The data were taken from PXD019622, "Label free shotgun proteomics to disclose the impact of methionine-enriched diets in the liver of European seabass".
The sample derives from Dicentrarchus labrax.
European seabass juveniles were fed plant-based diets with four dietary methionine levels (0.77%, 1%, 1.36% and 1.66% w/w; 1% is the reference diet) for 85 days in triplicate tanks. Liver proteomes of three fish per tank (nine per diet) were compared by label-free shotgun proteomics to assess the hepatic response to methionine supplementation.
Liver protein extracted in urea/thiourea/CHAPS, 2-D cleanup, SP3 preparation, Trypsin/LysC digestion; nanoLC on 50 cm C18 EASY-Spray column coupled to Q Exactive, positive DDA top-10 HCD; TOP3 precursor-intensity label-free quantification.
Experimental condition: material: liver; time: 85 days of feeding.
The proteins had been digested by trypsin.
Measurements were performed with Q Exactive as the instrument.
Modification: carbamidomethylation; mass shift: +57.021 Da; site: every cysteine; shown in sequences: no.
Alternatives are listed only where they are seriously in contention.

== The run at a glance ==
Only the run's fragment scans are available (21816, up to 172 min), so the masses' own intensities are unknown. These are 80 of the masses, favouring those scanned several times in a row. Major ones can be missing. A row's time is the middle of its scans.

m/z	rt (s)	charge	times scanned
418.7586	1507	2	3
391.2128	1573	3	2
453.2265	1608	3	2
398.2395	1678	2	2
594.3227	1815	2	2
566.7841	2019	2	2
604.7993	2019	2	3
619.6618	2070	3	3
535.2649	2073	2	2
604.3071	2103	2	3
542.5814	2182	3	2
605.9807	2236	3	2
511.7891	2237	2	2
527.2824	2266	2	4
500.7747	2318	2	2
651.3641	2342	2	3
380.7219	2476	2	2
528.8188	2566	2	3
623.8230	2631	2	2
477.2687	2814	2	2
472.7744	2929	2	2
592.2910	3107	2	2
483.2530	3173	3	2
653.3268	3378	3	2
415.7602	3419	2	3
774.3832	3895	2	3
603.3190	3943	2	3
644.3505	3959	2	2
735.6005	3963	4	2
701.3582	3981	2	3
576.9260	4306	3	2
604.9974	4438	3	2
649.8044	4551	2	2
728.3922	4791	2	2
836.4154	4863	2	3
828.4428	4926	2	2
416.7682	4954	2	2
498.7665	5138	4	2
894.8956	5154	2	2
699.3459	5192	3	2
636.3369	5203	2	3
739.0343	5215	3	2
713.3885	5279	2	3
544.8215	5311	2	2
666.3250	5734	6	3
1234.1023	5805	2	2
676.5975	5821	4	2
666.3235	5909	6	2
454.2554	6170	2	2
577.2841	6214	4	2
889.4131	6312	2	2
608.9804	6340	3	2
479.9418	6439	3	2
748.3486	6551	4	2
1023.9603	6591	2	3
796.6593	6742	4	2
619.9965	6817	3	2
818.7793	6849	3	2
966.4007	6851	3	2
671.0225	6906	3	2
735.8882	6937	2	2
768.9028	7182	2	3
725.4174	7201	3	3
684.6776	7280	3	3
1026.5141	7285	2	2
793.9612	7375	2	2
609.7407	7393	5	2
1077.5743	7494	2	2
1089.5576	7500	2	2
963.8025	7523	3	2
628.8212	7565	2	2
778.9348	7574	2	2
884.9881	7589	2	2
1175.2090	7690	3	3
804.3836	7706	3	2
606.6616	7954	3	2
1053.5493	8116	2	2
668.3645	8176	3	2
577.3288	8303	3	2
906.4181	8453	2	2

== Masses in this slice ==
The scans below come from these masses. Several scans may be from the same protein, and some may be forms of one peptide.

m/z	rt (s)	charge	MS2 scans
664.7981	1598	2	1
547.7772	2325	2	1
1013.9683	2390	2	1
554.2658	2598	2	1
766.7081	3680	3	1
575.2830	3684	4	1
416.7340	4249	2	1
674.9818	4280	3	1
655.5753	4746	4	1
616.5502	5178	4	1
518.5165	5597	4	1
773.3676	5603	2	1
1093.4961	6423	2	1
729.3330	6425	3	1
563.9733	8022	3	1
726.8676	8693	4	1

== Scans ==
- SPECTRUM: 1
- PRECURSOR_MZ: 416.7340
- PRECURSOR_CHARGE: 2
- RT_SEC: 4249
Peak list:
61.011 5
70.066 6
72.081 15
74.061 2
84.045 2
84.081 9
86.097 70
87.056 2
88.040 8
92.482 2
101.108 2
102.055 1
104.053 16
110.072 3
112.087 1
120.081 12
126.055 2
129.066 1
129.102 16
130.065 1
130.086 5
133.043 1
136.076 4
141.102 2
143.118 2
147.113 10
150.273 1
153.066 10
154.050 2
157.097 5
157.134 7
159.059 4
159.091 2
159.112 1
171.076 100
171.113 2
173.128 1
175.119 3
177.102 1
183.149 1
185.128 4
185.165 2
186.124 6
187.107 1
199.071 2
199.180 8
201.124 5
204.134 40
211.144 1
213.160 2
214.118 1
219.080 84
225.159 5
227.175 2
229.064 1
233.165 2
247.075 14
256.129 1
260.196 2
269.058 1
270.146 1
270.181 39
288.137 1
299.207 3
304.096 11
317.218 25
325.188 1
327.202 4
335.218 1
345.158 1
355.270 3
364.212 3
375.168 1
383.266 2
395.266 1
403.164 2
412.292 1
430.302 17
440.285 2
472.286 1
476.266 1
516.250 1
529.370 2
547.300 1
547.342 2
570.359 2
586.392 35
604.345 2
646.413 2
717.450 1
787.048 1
Hits:
1. DMGVLIGK (99%)
Identified fragments:
* 147.113 = y1
* 204.134 = y2
* 317.218 = y3
* 430.302 = y4
* 529.370 = y5
* 586.392 = y6
* 247.075 = b2
* 304.096 = b3
* 403.164 = b4
* 516.250 = b5
* 129.102 = y1-H2O
* 130.086 = y1-NH3
* 186.124 = y2-H2O
* 187.107 = y2-NH3
* 299.207 = y3-H2O
* 412.292 = y4-H2O
* 229.064 = b2-H2O
* 88.040 = a1
* 219.080 = a2
* 375.168 = a4
* 143.118 = int IG-CO
* 157.097 = int GV
* 171.113 = int IG
* 185.165 = int VL-CO
* 199.180 = int LI-CO
* 213.160 = int VL
* 227.175 = int LI
* 270.181 = int GVL
* 288.137 = int MGV
* 383.266 = int GVLI
* 72.081 = immonium V
* 84.081 = immonium K-NH3
* 86.097 = immonium L/I
* 101.108 = immonium K
* 104.053 = immonium M

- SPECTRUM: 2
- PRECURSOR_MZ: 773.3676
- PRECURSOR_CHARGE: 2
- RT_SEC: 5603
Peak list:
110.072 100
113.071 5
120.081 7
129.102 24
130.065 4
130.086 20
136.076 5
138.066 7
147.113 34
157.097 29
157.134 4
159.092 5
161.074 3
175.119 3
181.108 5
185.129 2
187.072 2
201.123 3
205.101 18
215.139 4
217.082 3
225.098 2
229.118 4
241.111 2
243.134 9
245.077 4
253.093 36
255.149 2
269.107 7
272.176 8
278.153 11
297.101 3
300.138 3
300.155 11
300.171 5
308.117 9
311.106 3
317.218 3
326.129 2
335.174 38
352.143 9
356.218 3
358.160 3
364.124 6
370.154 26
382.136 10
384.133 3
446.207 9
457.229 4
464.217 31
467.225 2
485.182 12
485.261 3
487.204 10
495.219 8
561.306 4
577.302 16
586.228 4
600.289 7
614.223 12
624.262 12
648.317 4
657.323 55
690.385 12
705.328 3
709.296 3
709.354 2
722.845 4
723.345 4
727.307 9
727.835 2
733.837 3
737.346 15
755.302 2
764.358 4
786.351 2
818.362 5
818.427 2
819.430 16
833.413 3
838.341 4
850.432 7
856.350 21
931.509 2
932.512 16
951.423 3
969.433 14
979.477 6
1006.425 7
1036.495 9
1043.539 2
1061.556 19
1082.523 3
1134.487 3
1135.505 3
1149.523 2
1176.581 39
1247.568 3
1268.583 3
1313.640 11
Hits:
1. TMHDELEIIEGMK (99%)
Identified fragments:
* 147.113 = y1
* 278.153 = y2
* 335.174 = y3
* 464.217 = y4
* 577.302 = y5
* 690.385 = y6
* 819.430 = y7
* 932.512 = y8
* 1061.556 = y9
* 1176.581 = y10
* 1313.640 = y11
* 657.323 = y11++
* 722.845 = y12++
* 370.154 = b3
* 485.182 = b4
* 614.223 = b5
* 727.307 = b6
* 856.350 = b7
* 969.433 = b8
* 1082.523 = b9
* 1268.583 = b11
* 129.102 = y1-H2O
* 130.086 = y1-NH3
* 446.207 = y4-H2O
* 1043.539 = y9-H2O
* 648.317 = y11-H2O++
* 352.143 = b3-H2O
* 709.296 = b6-H2O
* 838.341 = b7-H2O
* 951.423 = b8-H2O
* 205.101 = a2
* 586.228 = a5
* 764.358 = p-H2O++
* 187.072 = int EG
* 215.139 = int EL-CO
* 217.082 = int DE-CO
* 225.098 = int HD-CO
* 241.111 = int MH-CO
* 243.134 = int EL
* 245.077 = int DE
* 253.093 = int HD
* 269.107 = int MH
* 300.155 = int IEG
* 356.218 = int LEI
* 358.160 = int DEL
* 364.124 = int HDE-H2O
* 382.136 = int HDE
* 384.133 = int MHD
* 485.261 = int ELEI
* 487.204 = int DELE
* 495.219 = int HDEL
* 110.072 = immonium H
* 723.345 = y12++ 13C

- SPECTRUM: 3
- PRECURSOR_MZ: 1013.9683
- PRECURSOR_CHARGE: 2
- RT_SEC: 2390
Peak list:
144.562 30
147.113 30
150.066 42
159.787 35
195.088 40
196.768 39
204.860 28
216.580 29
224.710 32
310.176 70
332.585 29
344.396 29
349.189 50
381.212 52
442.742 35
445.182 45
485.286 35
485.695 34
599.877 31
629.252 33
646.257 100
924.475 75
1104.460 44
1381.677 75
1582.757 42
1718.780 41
Hits:
1. GSYHGGSPQTMGLTSNAAYK (90%)
Identified fragments:
* 147.113 = y1
* 310.176 = y2
* 381.212 = y3
* 924.475 = y9
* 1381.677 = y13
* 1582.757 = y16
* 445.182 = b4
* 646.257 = b7
* 195.088 = int HG

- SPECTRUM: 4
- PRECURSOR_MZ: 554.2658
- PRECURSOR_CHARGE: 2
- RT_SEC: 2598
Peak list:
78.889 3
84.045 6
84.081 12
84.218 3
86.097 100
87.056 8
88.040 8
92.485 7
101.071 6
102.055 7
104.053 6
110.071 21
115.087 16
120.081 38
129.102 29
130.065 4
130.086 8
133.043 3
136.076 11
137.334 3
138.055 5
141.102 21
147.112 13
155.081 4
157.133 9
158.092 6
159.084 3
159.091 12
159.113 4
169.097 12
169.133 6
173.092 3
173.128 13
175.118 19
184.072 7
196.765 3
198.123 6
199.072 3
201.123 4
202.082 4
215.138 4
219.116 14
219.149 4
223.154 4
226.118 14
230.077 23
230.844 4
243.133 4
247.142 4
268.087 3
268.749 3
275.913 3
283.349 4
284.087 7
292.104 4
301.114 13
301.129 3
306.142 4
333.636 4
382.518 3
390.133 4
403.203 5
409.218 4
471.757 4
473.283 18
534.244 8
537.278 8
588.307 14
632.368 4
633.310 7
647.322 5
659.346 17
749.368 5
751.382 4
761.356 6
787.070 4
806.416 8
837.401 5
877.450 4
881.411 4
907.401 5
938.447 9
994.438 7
Hits:
1. NDAFADAVQR with an M+1 precursor (99%)
Identified fragments:
* 175.118 = y1
* 473.283 = y4
* 588.307 = y5
* 659.346 = y6
* 806.416 = y7
* 877.450 = y8
* 230.077 = b2
* 301.114 = b3
* 158.092 = y1-NH3
* 284.087 = b3-NH3
* 87.056 = a1
* 202.082 = a2
* 84.045 = immonium Q-NH3
* 88.040 = immonium D
* 101.071 = immonium Q
* 120.081 = immonium F

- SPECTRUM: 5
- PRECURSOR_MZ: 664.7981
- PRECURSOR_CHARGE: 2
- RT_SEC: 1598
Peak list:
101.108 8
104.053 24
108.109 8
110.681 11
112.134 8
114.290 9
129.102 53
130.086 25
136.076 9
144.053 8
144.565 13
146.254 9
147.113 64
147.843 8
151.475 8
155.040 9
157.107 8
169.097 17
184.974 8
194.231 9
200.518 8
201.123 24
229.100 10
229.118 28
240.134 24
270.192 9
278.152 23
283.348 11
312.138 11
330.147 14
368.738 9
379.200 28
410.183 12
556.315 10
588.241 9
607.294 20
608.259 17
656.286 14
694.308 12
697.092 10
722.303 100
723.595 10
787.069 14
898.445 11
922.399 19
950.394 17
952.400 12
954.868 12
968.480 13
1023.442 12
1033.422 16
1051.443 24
Hits:
1. RQYCNPMTMK (99%)
Identified fragments:
* 147.113 = y1
* 278.152 = y2
* 379.200 = y3
* 607.294 = y5
* 608.259 = b4
* 722.303 = b5
* 410.183 = b6++
* 950.394 = b7
* 1051.443 = b8
* 129.102 = y1-H2O
* 130.086 = y1-NH3
* 694.308 = a5
* 922.399 = a7
* 1023.442 = a8
* 656.286 = p-NH3++
* 229.100 = int PM
* 312.138 = int PMT-H2O
* 330.147 = int PMT
* 101.108 = immonium K
* 104.053 = immonium M
* 136.076 = immonium Y

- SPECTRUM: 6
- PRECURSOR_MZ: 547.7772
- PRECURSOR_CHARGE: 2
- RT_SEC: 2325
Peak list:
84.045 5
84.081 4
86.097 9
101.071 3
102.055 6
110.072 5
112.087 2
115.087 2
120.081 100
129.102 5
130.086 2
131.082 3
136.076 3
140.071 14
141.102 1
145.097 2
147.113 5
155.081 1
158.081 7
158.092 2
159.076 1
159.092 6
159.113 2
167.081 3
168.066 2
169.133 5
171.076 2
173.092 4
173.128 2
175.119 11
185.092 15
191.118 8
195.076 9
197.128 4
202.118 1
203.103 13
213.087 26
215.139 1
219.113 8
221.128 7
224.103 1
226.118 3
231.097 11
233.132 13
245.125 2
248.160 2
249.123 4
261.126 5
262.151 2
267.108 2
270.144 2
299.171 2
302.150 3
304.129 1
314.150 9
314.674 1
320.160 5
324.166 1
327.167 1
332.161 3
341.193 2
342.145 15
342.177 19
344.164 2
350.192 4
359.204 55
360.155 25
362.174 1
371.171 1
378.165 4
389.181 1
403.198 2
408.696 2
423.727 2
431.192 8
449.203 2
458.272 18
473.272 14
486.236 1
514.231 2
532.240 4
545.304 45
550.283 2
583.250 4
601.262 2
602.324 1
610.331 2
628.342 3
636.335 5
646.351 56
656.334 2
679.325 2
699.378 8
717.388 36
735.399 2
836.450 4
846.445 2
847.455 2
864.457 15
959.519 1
Hits:
1. ETFATSVPSR (99%)
Identified fragments:
* 175.119 = y1
* 262.151 = y2
* 359.204 = y3
* 458.272 = y4
* 545.304 = y5
* 646.351 = y6
* 717.388 = y7
* 864.457 = y8
* 231.097 = b2
* 378.165 = b3
* 449.203 = b4
* 158.092 = y1-NH3
* 245.125 = y2-NH3
* 341.193 = y3-H2O
* 342.177 = y3-NH3
* 628.342 = y6-H2O
* 314.674 = y6-H2O++
* 699.378 = y7-H2O
* 350.192 = y7-H2O++
* 846.445 = y8-H2O
* 423.727 = y8-H2O++
* 213.087 = b2-H2O
* 360.155 = b3-H2O
* 431.192 = b4-H2O
* 532.240 = b5-H2O
* 102.055 = a1
* 203.103 = a2
* 145.097 = int AT-CO
* 155.081 = int AT-H2O
* 167.081 = int PS-H2O
* 169.133 = int VP-CO
* 173.092 = int AT
* 185.092 = int PS
* 191.118 = int FA-CO
* 197.128 = int VP
* 219.113 = int FA
* 221.128 = int TF-CO
* 249.123 = int TF
* 302.150 = int TFA-H2O
* 320.160 = int TFA
* 84.045 = immonium E-H2O
* 112.087 = immonium R-NH3
* 120.081 = immonium F
* 847.455 = y8-H2O 13C

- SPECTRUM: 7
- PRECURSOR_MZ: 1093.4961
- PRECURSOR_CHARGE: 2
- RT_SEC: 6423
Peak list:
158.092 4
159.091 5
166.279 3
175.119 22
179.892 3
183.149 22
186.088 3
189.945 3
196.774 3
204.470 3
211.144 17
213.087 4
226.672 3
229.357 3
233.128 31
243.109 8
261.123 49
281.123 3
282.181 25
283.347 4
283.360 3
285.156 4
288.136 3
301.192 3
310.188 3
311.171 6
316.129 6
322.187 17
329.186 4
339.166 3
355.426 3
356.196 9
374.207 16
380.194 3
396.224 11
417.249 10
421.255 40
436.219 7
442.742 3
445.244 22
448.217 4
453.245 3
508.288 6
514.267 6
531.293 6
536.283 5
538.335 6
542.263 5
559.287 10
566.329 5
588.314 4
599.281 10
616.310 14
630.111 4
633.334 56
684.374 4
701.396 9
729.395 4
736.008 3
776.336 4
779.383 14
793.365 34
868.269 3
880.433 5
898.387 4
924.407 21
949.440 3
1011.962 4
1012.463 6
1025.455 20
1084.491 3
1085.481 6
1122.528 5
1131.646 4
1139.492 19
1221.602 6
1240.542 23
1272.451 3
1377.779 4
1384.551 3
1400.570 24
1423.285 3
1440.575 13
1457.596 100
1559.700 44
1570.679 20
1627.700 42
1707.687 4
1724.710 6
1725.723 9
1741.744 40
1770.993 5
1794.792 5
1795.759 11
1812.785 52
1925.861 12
Hits:
1. YPIANGLGCTNTMCPDVFR (99%)
Identified fragments:
* 175.119 = y1
* 322.187 = y2
* 421.255 = y3
* 536.283 = y4
* 633.334 = y5
* 793.365 = y6
* 924.407 = y7
* 1025.455 = y8
* 1139.492 = y9
* 1240.542 = y10
* 1400.570 = y11
* 1457.596 = y12
* 1570.679 = y13
* 1627.700 = y14
* 1741.744 = y15
* 1812.785 = y16
* 1925.861 = y17
* 1011.962 = y18++
* 261.123 = b2
* 374.207 = b3
* 445.244 = b4
* 559.287 = b5
* 616.310 = b6
* 729.395 = b7
* 158.092 = y1-NH3
* 776.336 = y6-NH3
* 1440.575 = y12-NH3
* 1724.710 = y15-NH3
* 1795.759 = y16-NH3
* 898.387 = y16-NH3++
* 356.196 = b3-H2O
* 542.263 = b5-NH3
* 599.281 = b6-NH3
* 233.128 = a2
* 417.249 = a4
* 531.293 = a5
* 588.314 = a6
* 701.396 = a7
* 1084.491 = p-H2O++
* 183.149 = int PI-CO
* 186.088 = int AN
* 211.144 = int PI
* 213.087 = int PD
* 243.109 = int ANG
* 282.181 = int PIA
* 285.156 = int NGL
* 396.224 = int PIAN
* 453.245 = int PIANG
* 566.329 = int PIANGL
* 1012.463 = y18++ 13C
* 1725.723 = y15-NH3 13C

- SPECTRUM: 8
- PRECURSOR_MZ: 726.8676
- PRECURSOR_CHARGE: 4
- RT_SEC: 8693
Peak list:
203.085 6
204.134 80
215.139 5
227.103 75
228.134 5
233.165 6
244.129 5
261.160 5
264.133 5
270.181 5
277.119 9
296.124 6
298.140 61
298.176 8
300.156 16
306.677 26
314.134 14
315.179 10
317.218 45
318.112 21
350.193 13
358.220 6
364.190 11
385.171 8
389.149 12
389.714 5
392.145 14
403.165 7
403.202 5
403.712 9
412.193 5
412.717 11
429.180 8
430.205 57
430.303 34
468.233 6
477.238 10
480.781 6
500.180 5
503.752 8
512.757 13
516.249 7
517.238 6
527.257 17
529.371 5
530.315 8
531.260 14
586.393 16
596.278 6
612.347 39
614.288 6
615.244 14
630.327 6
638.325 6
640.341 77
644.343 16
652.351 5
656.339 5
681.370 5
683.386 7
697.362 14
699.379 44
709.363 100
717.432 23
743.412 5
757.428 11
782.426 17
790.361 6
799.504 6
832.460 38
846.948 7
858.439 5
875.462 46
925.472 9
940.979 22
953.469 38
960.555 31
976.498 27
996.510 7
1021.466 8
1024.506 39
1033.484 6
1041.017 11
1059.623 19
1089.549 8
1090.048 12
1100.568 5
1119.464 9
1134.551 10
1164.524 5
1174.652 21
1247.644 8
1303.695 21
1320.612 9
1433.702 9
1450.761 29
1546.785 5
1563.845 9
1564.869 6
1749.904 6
Relative to scan 1, the neutral mass is about 2071.99 Da heavier. Recurring here: that scan's y2, y3, y4, y5 and y6.
Hits:
1. ASRDPLSPEAMGEIFEDVKDMGVLIGK (99%)
Identified fragments:
* 204.134 = y2
* 317.218 = y3
* 430.303 = y4
* 529.371 = y5
* 586.393 = y6
* 717.432 = y7
* 832.460 = y8
* 960.555 = y9
* 480.781 = y9++
* 1059.623 = y10
* 530.315 = y10++
* 1174.652 = y11
* 1303.695 = y12
* 652.351 = y12++
* 1450.761 = y13
* 1563.845 = y14
* 782.426 = y14++
* 846.948 = y15++
* 1749.904 = y16
* 875.462 = y16++
* 940.979 = y17++
* 976.498 = y18++
* 1041.017 = y19++
* 1089.549 = y20++
* 315.179 = b3
* 430.205 = b4
* 527.257 = b5
* 264.133 = b5++
* 640.341 = b6
* 364.190 = b7++
* 412.717 = b8++
* 953.469 = b9
* 477.238 = b9++
* 1024.506 = b10
* 512.757 = b10++
* 412.193 = b4-H2O
* 709.363 = b7-H2O
* 403.712 = b8-H2O++
* 468.233 = b9-H2O++
* 503.752 = b10-H2O++
* 612.347 = a6
* 925.472 = a9
* 996.510 = a10
* 203.085 = int AM
* 227.103 = int PE
* 233.165 = int IF-CO
* 244.129 = int KD
* 261.160 = int IF
* 270.181 = int GVL
* 277.119 = int FE
* 296.124 = int SPE-H2O
* 298.140 = int PEA
* 298.176 = int PLS
* 300.156 = int GEI
* 314.134 = int SPE
* 318.112 = int MGE
* 385.171 = int SPEA
* 389.149 = int EAMG
* 392.145 = int FED
* 403.165 = int DMGV
* 429.180 = int PEAM
* 615.244 = int PEAMGE
* 1090.048 = y20++ 13C

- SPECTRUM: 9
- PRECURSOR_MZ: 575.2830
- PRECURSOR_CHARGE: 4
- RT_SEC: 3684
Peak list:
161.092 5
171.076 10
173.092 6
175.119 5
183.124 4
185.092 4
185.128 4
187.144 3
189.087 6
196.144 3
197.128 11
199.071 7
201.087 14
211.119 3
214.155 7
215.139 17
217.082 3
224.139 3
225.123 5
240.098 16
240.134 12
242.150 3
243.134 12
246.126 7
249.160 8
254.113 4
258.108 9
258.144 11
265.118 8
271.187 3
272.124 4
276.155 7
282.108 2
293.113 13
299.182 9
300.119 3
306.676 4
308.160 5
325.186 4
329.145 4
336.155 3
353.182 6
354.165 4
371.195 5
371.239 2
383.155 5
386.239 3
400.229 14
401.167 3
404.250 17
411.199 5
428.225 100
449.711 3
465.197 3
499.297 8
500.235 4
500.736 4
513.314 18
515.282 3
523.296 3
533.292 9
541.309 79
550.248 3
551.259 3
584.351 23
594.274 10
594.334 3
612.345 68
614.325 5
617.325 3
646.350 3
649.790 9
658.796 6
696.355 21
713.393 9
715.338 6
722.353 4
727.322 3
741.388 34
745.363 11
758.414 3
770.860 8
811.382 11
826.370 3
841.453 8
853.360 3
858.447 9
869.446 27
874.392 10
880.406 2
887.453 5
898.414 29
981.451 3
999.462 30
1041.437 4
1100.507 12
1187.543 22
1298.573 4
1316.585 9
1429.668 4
Hits:
1. RAAEIAEQLESTTSDYEKEK (99%)
Identified fragments:
* 276.155 = y2
* 404.250 = y3
* 533.292 = y4
* 696.355 = y5
* 811.382 = y6
* 898.414 = y7
* 449.711 = y7++
* 999.462 = y8
* 500.235 = y8++
* 1100.507 = y9
* 1187.543 = y10
* 594.274 = y10++
* 1316.585 = y11
* 658.796 = y11++
* 1429.668 = y12
* 715.338 = y12++
* 500.736 = y17++++
* 299.182 = b3
* 428.225 = b4
* 541.309 = b5
* 612.345 = b6
* 306.676 = b6++
* 741.388 = b7
* 371.195 = b7++
* 869.446 = b8
* 258.144 = y2-H2O
* 386.239 = y3-H2O
* 515.282 = y4-H2O
* 880.406 = y7-H2O
* 981.451 = y8-H2O
* 1298.573 = y11-H2O
* 649.790 = y11-H2O++
* 770.860 = y13-NH3++
* 211.119 = b2-NH3
* 411.199 = b4-NH3
* 523.296 = b5-H2O
* 594.334 = b6-H2O
* 271.187 = a3
* 400.229 = a4
* 513.314 = a5
* 584.351 = a6
* 713.393 = a7
* 841.453 = a8
* 161.092 = int ST-CO
* 171.076 = int ST-H2O
* 173.092 = int AE-CO
* 185.128 = int IA
* 189.087 = int ST
* 199.071 = int ES-H2O
* 201.087 = int AE
* 214.155 = int QL-CO
* 215.139 = int EI-CO
* 217.082 = int ES
* 225.123 = int EI-H2O
* 240.098 = int EQ-H2O
* 242.150 = int QL
* 243.134 = int EI
* 254.113 = int AAE-H2O
* 258.108 = int EQ
* 265.118 = int YE-CO
* 272.124 = int AAE
* 293.113 = int YE
* 329.145 = int AEQ
* 550.248 = int YEKE

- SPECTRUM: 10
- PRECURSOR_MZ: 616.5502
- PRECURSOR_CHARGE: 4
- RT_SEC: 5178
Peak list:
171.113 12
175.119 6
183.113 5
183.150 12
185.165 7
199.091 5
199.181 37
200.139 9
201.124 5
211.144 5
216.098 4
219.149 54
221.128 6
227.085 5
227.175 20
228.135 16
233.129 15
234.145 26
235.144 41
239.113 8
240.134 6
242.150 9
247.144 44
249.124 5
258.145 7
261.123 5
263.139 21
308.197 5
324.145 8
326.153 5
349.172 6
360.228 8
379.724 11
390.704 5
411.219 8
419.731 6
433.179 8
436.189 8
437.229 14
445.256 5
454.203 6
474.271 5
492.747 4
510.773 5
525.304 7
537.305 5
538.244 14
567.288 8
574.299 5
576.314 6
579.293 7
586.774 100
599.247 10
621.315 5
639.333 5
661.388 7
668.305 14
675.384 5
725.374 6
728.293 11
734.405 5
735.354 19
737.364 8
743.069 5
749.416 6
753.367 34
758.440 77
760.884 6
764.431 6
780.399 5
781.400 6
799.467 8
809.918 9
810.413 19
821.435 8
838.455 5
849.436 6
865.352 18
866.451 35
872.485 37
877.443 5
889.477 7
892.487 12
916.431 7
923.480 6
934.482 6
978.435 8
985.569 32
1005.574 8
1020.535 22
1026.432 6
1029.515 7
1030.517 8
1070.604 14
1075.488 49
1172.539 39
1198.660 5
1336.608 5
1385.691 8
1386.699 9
Hits:
1. LWHTTNIYVYPPLHEYCEK (99%)
Identified fragments:
* 436.189 = y3
* 599.247 = y4
* 728.293 = y5
* 865.352 = y6
* 433.179 = y6++
* 978.435 = y7
* 1075.488 = y8
* 538.244 = y8++
* 1172.539 = y9
* 586.774 = y9++
* 668.305 = y10++
* 437.229 = b3
* 753.367 = b6
* 866.451 = b7
* 1029.515 = b8
* 258.145 = y2-H2O
* 621.315 = b5-H2O
* 735.354 = b6-H2O
* 725.374 = a6
* 838.455 = a7
* 308.197 = int PPL
* 445.256 = int PPLH
* 454.203 = int HTTN
* 574.299 = int PPLHE
* 737.364 = int PPLHEY
* 1030.517 = b8 13C

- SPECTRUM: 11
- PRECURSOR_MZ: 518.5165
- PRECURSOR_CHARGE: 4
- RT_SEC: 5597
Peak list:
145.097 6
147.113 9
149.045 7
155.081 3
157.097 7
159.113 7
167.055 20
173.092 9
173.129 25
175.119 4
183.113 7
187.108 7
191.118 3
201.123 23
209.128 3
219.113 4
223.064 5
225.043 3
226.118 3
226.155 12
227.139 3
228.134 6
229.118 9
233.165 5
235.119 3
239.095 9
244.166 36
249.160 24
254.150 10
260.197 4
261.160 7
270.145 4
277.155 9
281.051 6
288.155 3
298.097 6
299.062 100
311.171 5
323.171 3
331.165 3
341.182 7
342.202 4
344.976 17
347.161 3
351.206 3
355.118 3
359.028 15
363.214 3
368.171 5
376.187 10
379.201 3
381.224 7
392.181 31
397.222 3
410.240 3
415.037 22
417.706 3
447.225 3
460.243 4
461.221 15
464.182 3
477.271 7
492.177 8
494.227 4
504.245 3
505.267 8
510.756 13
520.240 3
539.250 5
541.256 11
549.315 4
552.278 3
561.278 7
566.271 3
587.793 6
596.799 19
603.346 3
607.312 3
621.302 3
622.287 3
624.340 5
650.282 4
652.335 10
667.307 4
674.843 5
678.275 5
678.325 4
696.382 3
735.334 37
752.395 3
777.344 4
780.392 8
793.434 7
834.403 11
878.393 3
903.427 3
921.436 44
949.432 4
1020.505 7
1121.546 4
Hits:
1. YLDLFAGVATVSVGHCHPK (99%)
Identified fragments:
* 147.113 = y1
* 244.166 = y2
* 381.224 = y3
* 191.118 = y3++
* 541.256 = y4
* 735.334 = y6
* 368.171 = y6++
* 834.403 = y7
* 417.706 = y7++
* 921.436 = y8
* 461.221 = y8++
* 1020.505 = y9
* 510.756 = y9++
* 1121.546 = y10
* 561.278 = y10++
* 596.799 = y11++
* 674.843 = y13++
* 277.155 = b2
* 392.181 = b3
* 505.267 = b4
* 652.335 = b5
* 780.392 = b7
* 226.155 = y2-H2O
* 227.139 = y2-NH3
* 363.214 = y3-H2O
* 903.427 = y8-H2O
* 552.278 = y10-H2O++
* 587.793 = y11-H2O++
* 249.160 = a2
* 477.271 = a4
* 624.340 = a5
* 752.395 = a7
* 228.134 = int AGV
* 270.145 = int TVS-H2O
* 288.155 = int TVS
* 342.202 = int LDL
* 355.118 = int GHC
* 376.187 = int DLF
* 447.225 = int DLFA
* 492.177 = int GHCH

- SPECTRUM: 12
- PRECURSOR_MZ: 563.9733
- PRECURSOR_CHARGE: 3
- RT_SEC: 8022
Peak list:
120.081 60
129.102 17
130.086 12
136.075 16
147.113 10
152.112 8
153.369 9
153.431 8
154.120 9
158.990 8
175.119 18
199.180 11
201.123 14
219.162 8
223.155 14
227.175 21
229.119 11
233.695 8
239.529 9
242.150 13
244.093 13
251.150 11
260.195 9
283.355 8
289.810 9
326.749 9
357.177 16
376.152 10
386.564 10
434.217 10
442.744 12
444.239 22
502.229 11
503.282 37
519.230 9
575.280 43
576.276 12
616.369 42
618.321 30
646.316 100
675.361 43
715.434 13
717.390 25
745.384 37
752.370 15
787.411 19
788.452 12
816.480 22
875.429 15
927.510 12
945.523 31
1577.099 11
Hits:
1. RGVMMAVETVINELK (99%)
Identified fragments:
* 147.113 = y1
* 260.195 = y2
* 503.282 = y4
* 616.369 = y5
* 715.434 = y6
* 816.480 = y7
* 945.523 = y8
* 444.239 = b4
* 575.280 = b5
* 646.316 = b6
* 745.384 = b7
* 129.102 = y1-H2O
* 130.086 = y1-NH3
* 927.510 = y8-H2O
* 618.321 = a6
* 717.390 = a7
* 201.123 = int TV
* 229.119 = int VE
* 244.093 = int NE
* 357.177 = int INE

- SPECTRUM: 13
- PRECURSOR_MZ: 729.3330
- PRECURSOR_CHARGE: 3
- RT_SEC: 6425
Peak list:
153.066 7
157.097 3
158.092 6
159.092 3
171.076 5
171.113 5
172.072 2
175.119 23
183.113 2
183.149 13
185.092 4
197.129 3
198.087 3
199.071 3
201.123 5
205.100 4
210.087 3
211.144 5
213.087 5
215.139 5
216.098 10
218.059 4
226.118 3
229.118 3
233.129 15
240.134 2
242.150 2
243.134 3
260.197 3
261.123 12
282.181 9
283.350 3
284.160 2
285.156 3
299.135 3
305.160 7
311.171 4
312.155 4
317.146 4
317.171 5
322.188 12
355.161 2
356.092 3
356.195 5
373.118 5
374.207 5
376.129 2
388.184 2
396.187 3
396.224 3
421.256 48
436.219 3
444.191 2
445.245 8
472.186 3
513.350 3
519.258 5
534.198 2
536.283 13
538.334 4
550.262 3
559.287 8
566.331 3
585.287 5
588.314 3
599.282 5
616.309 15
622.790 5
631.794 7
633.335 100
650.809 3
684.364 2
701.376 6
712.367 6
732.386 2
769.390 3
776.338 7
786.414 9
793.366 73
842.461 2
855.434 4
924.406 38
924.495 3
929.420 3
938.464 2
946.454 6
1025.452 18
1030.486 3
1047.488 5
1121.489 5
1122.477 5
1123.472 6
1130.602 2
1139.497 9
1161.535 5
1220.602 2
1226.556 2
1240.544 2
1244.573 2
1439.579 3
The same neutral mass as scan 7, in a different charge state and at about the same time. Shared peaks include scan 7's y3, y4, y5, y6, y7, y8, y9 and y10.
Hits:
1. YPIANGLGCTNTMCPDVFR (99%)
Identified fragments:
* 175.119 = y1
* 322.188 = y2
* 421.256 = y3
* 536.283 = y4
* 633.335 = y5
* 317.171 = y5++
* 793.366 = y6
* 924.406 = y7
* 1025.452 = y8
* 1139.497 = y9
* 1240.544 = y10
* 261.123 = b2
* 374.207 = b3
* 445.245 = b4
* 559.287 = b5
* 616.309 = b6
* 786.414 = b8
* 1047.488 = b10
* 1161.535 = b11
* 158.092 = y1-NH3
* 305.160 = y2-NH3
* 519.258 = y4-NH3
* 776.338 = y6-NH3
* 388.184 = y6-H2O++
* 1121.489 = y9-H2O
* 1122.477 = y9-NH3
* 1439.579 = y12-H2O
* 356.195 = b3-H2O
* 599.282 = b6-NH3
* 712.367 = b7-NH3
* 769.390 = b8-NH3
* 929.420 = b9-NH3
* 1244.573 = b12-H2O
* 233.129 = a2
* 588.314 = a6
* 171.113 = int GL
* 172.072 = int NG
* 183.149 = int PI-CO
* 185.092 = int PD-CO
* 198.087 = int TN-H2O
* 211.144 = int PI
* 213.087 = int PD
* 216.098 = int TN
* 218.059 = int GC
* 282.181 = int PIA
* 285.156 = int NGL
* 299.135 = int TNT-H2O
* 312.155 = int PDV
* 317.146 = int TNT
* 373.118 = int CPD
* 376.129 = int CTN
* 396.224 = int PIAN
* 472.186 = int CPDV
* 566.331 = int PIANGL
* 1123.472 = y9-NH3 13C

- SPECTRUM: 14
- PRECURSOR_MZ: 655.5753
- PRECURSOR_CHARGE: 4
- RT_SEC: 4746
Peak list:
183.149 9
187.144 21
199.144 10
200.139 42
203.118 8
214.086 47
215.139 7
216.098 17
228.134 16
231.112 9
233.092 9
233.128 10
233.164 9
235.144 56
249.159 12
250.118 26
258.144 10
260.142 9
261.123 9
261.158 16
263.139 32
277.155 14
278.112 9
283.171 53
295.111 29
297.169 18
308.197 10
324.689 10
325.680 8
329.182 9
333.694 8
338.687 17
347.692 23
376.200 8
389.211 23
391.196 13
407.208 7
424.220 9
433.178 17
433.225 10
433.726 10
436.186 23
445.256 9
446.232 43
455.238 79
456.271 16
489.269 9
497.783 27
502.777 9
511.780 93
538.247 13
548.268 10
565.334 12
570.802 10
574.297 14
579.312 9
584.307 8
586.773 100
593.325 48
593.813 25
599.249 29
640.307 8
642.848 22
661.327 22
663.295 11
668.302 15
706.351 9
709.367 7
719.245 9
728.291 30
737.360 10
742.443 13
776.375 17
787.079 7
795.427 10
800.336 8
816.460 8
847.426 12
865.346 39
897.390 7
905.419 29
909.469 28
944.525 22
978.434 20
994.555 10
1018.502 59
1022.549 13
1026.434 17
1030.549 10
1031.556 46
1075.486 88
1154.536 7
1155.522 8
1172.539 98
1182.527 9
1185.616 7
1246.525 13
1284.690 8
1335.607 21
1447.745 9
Compared with scan 10, the neutral mass is about 156.10 Da heavier. The peaks in common include scan 10's y6, y6++, y7, y8, y8++, y9, y9++ and y10++. Moved by the same mass: scan 10's b3 to 593.325 (b4 here), b6 to 909.469 (b7 here), b7 to 1022.549 (b8 here), b8 to 1185.616 (b9 here).
Hits:
1. RLWHTTNIYVYPPLHEYCEK (99%)
Identified fragments:
* 436.186 = y3
* 599.249 = y4
* 728.291 = y5
* 865.346 = y6
* 433.178 = y6++
* 978.434 = y7
* 1075.486 = y8
* 538.247 = y8++
* 1172.539 = y9
* 586.773 = y9++
* 1335.607 = y10
* 668.302 = y10++
* 456.271 = b3
* 593.325 = b4
* 297.169 = b4++
* 347.692 = b5++
* 795.427 = b6
* 909.469 = b7
* 455.238 = b7++
* 1022.549 = b8
* 511.780 = b8++
* 1185.616 = b9
* 1284.690 = b10
* 642.848 = b10++
* 1447.745 = b11
* 258.144 = y2-H2O
* 1154.536 = y9-H2O
* 1155.522 = y9-NH3
* 338.687 = b5-H2O++
* 389.211 = b6-H2O++
* 446.232 = b7-H2O++
* 502.777 = b8-H2O++
* 584.307 = b9-H2O++
* 565.334 = a4
* 994.555 = a8
* 200.139 = int NI-CO
* 216.098 = int TN
* 228.134 = int NI
* 233.128 = int YP-CO
* 235.144 = int YV-CO
* 249.159 = int IY-CO
* 261.123 = int YP
* 263.139 = int YV
* 277.155 = int IY
* 308.197 = int PPL
* 329.182 = int TNI
* 391.196 = int NIY
* 445.256 = int PPLH
* 574.297 = int PPLHE
* 640.307 = int PLHEY
* 737.360 = int PPLHEY
* 800.336 = int PLHEYC

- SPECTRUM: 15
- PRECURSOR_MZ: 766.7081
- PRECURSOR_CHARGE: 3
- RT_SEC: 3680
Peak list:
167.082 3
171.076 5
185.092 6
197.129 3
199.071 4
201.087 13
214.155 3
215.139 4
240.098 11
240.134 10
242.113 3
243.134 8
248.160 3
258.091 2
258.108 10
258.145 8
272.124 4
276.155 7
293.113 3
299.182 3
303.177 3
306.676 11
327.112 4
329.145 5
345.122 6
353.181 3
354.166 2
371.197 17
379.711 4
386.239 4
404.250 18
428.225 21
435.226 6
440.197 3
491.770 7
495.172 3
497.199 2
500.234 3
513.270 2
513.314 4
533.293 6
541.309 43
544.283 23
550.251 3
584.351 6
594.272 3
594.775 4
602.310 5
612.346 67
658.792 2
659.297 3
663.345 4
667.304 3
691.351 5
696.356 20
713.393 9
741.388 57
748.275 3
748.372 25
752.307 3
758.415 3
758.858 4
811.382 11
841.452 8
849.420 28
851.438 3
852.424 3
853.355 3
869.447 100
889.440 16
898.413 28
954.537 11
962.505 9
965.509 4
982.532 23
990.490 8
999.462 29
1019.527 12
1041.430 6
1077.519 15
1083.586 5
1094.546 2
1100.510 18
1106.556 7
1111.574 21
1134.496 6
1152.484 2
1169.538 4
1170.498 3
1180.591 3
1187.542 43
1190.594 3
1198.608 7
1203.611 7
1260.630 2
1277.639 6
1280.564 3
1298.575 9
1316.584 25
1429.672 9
Same neutral mass as scan 9, in a different charge state and at about the same time. Recurring here: scan 9's y8, y8++, y9, y10, y10++, y11, y11++ and y12.
Hits:
1. RAAEIAEQLESTTSDYEKEK (99%)
Identified fragments:
* 276.155 = y2
* 404.250 = y3
* 533.293 = y4
* 696.356 = y5
* 811.382 = y6
* 898.413 = y7
* 999.462 = y8
* 500.234 = y8++
* 1100.510 = y9
* 1187.542 = y10
* 594.272 = y10++
* 1316.584 = y11
* 658.792 = y11++
* 1429.672 = y12
* 299.182 = b3
* 428.225 = b4
* 541.309 = b5
* 612.346 = b6
* 306.676 = b6++
* 741.388 = b7
* 371.197 = b7++
* 869.447 = b8
* 435.226 = b8++
* 982.532 = b9
* 491.770 = b9++
* 1111.574 = b10
* 1198.608 = b11
* 258.145 = y2-H2O
* 386.239 = y3-H2O
* 1169.538 = y10-H2O
* 1298.575 = y11-H2O
* 851.438 = b8-H2O
* 852.424 = b8-NH3
* 965.509 = b9-NH3
* 1094.546 = b10-NH3
* 1180.591 = b11-H2O
* 513.314 = a5
* 584.351 = a6
* 713.393 = a7
* 841.452 = a8
* 954.537 = a9
* 201.087 = int AE
* 215.139 = int EI-CO
* 240.098 = int EQ-H2O
* 243.134 = int EI
* 258.108 = int EQ
* 272.124 = int AAE
* 293.113 = int YE
* 329.145 = int AEQ
* 495.172 = int SDYE
* 550.251 = int YEKE
* 594.775 = y10++ 13C
* 659.297 = y11++ 13C

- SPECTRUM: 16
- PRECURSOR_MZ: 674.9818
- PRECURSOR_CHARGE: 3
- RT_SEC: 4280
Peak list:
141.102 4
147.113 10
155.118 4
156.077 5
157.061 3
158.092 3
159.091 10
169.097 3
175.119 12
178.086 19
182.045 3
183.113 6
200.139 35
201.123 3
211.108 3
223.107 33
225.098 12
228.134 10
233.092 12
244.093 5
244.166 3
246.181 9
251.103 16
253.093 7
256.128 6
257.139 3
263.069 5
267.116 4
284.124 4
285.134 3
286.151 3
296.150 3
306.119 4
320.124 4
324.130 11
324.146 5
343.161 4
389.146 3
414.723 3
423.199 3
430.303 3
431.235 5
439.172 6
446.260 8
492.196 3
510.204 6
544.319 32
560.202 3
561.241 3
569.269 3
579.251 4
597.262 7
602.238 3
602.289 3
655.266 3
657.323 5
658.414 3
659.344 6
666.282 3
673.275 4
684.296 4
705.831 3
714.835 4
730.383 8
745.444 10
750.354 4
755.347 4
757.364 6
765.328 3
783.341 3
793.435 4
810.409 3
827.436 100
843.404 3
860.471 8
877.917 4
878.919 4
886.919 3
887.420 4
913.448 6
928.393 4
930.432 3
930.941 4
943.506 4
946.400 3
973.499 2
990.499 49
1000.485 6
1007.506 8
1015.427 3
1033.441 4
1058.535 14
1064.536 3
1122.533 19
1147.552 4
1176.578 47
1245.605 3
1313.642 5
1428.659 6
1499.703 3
Hits: unknown

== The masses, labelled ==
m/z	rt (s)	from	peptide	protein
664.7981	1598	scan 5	RQYCNPMTMK	Alanine--glyoxylate aminotransferase 2, mitochondrial (A0A8C4HAX1)
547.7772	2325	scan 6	ETFATSVPSR	Alanine--glyoxylate aminotransferase 2, mitochondrial (A0A8C4HAX1)
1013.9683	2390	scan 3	GSYHGGSPQTMGLTSNAAYK	Alanine--glyoxylate aminotransferase 2, mitochondrial (A0A8C4HAX1)
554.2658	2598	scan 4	NDAFADAVQR with an M+1 precursor	K Homology domain-containing protein (A0A8P4KHU1)
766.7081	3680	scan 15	RAAEIAEQLESTTSDYEKEK	hspd1
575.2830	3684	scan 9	RAAEIAEQLESTTSDYEKEK	hspd1
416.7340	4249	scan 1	DMGVLIGK	Alanine--glyoxylate aminotransferase 2, mitochondrial (A0A8C4HAX1)
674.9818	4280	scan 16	unknown	-
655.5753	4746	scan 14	RLWHTTNIYVYPPLHEYCEK	Alanine--glyoxylate aminotransferase 2, mitochondrial (A0A8C4HAX1)
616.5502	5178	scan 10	LWHTTNIYVYPPLHEYCEK	Alanine--glyoxylate aminotransferase 2, mitochondrial (A0A8C4HAX1)
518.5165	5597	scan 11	YLDLFAGVATVSVGHCHPK	Alanine--glyoxylate aminotransferase 2, mitochondrial (A0A8C4HAX1)
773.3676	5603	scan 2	TMHDELEIIEGMK	hspd1
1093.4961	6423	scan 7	YPIANGLGCTNTMCPDVFR	Alanine--glyoxylate aminotransferase 2, mitochondrial (A0A8C4HAX1)
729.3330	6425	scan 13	YPIANGLGCTNTMCPDVFR	Alanine--glyoxylate aminotransferase 2, mitochondrial (A0A8C4HAX1)
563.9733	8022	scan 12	RGVMMAVETVINELK	hspd1
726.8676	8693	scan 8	ASRDPLSPEAMGEIFEDVKDMGVLIGK	Alanine--glyoxylate aminotransferase 2, mitochondrial (A0A8C4HAX1)

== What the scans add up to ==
- Scans 1, 3, 5, 6, 7, 8, 10, 11, 13 and 14: 9 peptides of Alanine--glyoxylate aminotransferase 2, mitochondrial (LOC127370292, A0A8C4HAX1). These scans cover residues 74-83, 109-127, 138-157, 200-238, 276-285 and 451-477 of its 516 residues.
- Scans 2, 9, 12 and 15: 3 peptides of 60 kDa heat shock protein, mitochondrial (hspd1, A0A8P4KN40). These scans cover residues 142-156, 206-218 and 370-389 of its 579 residues.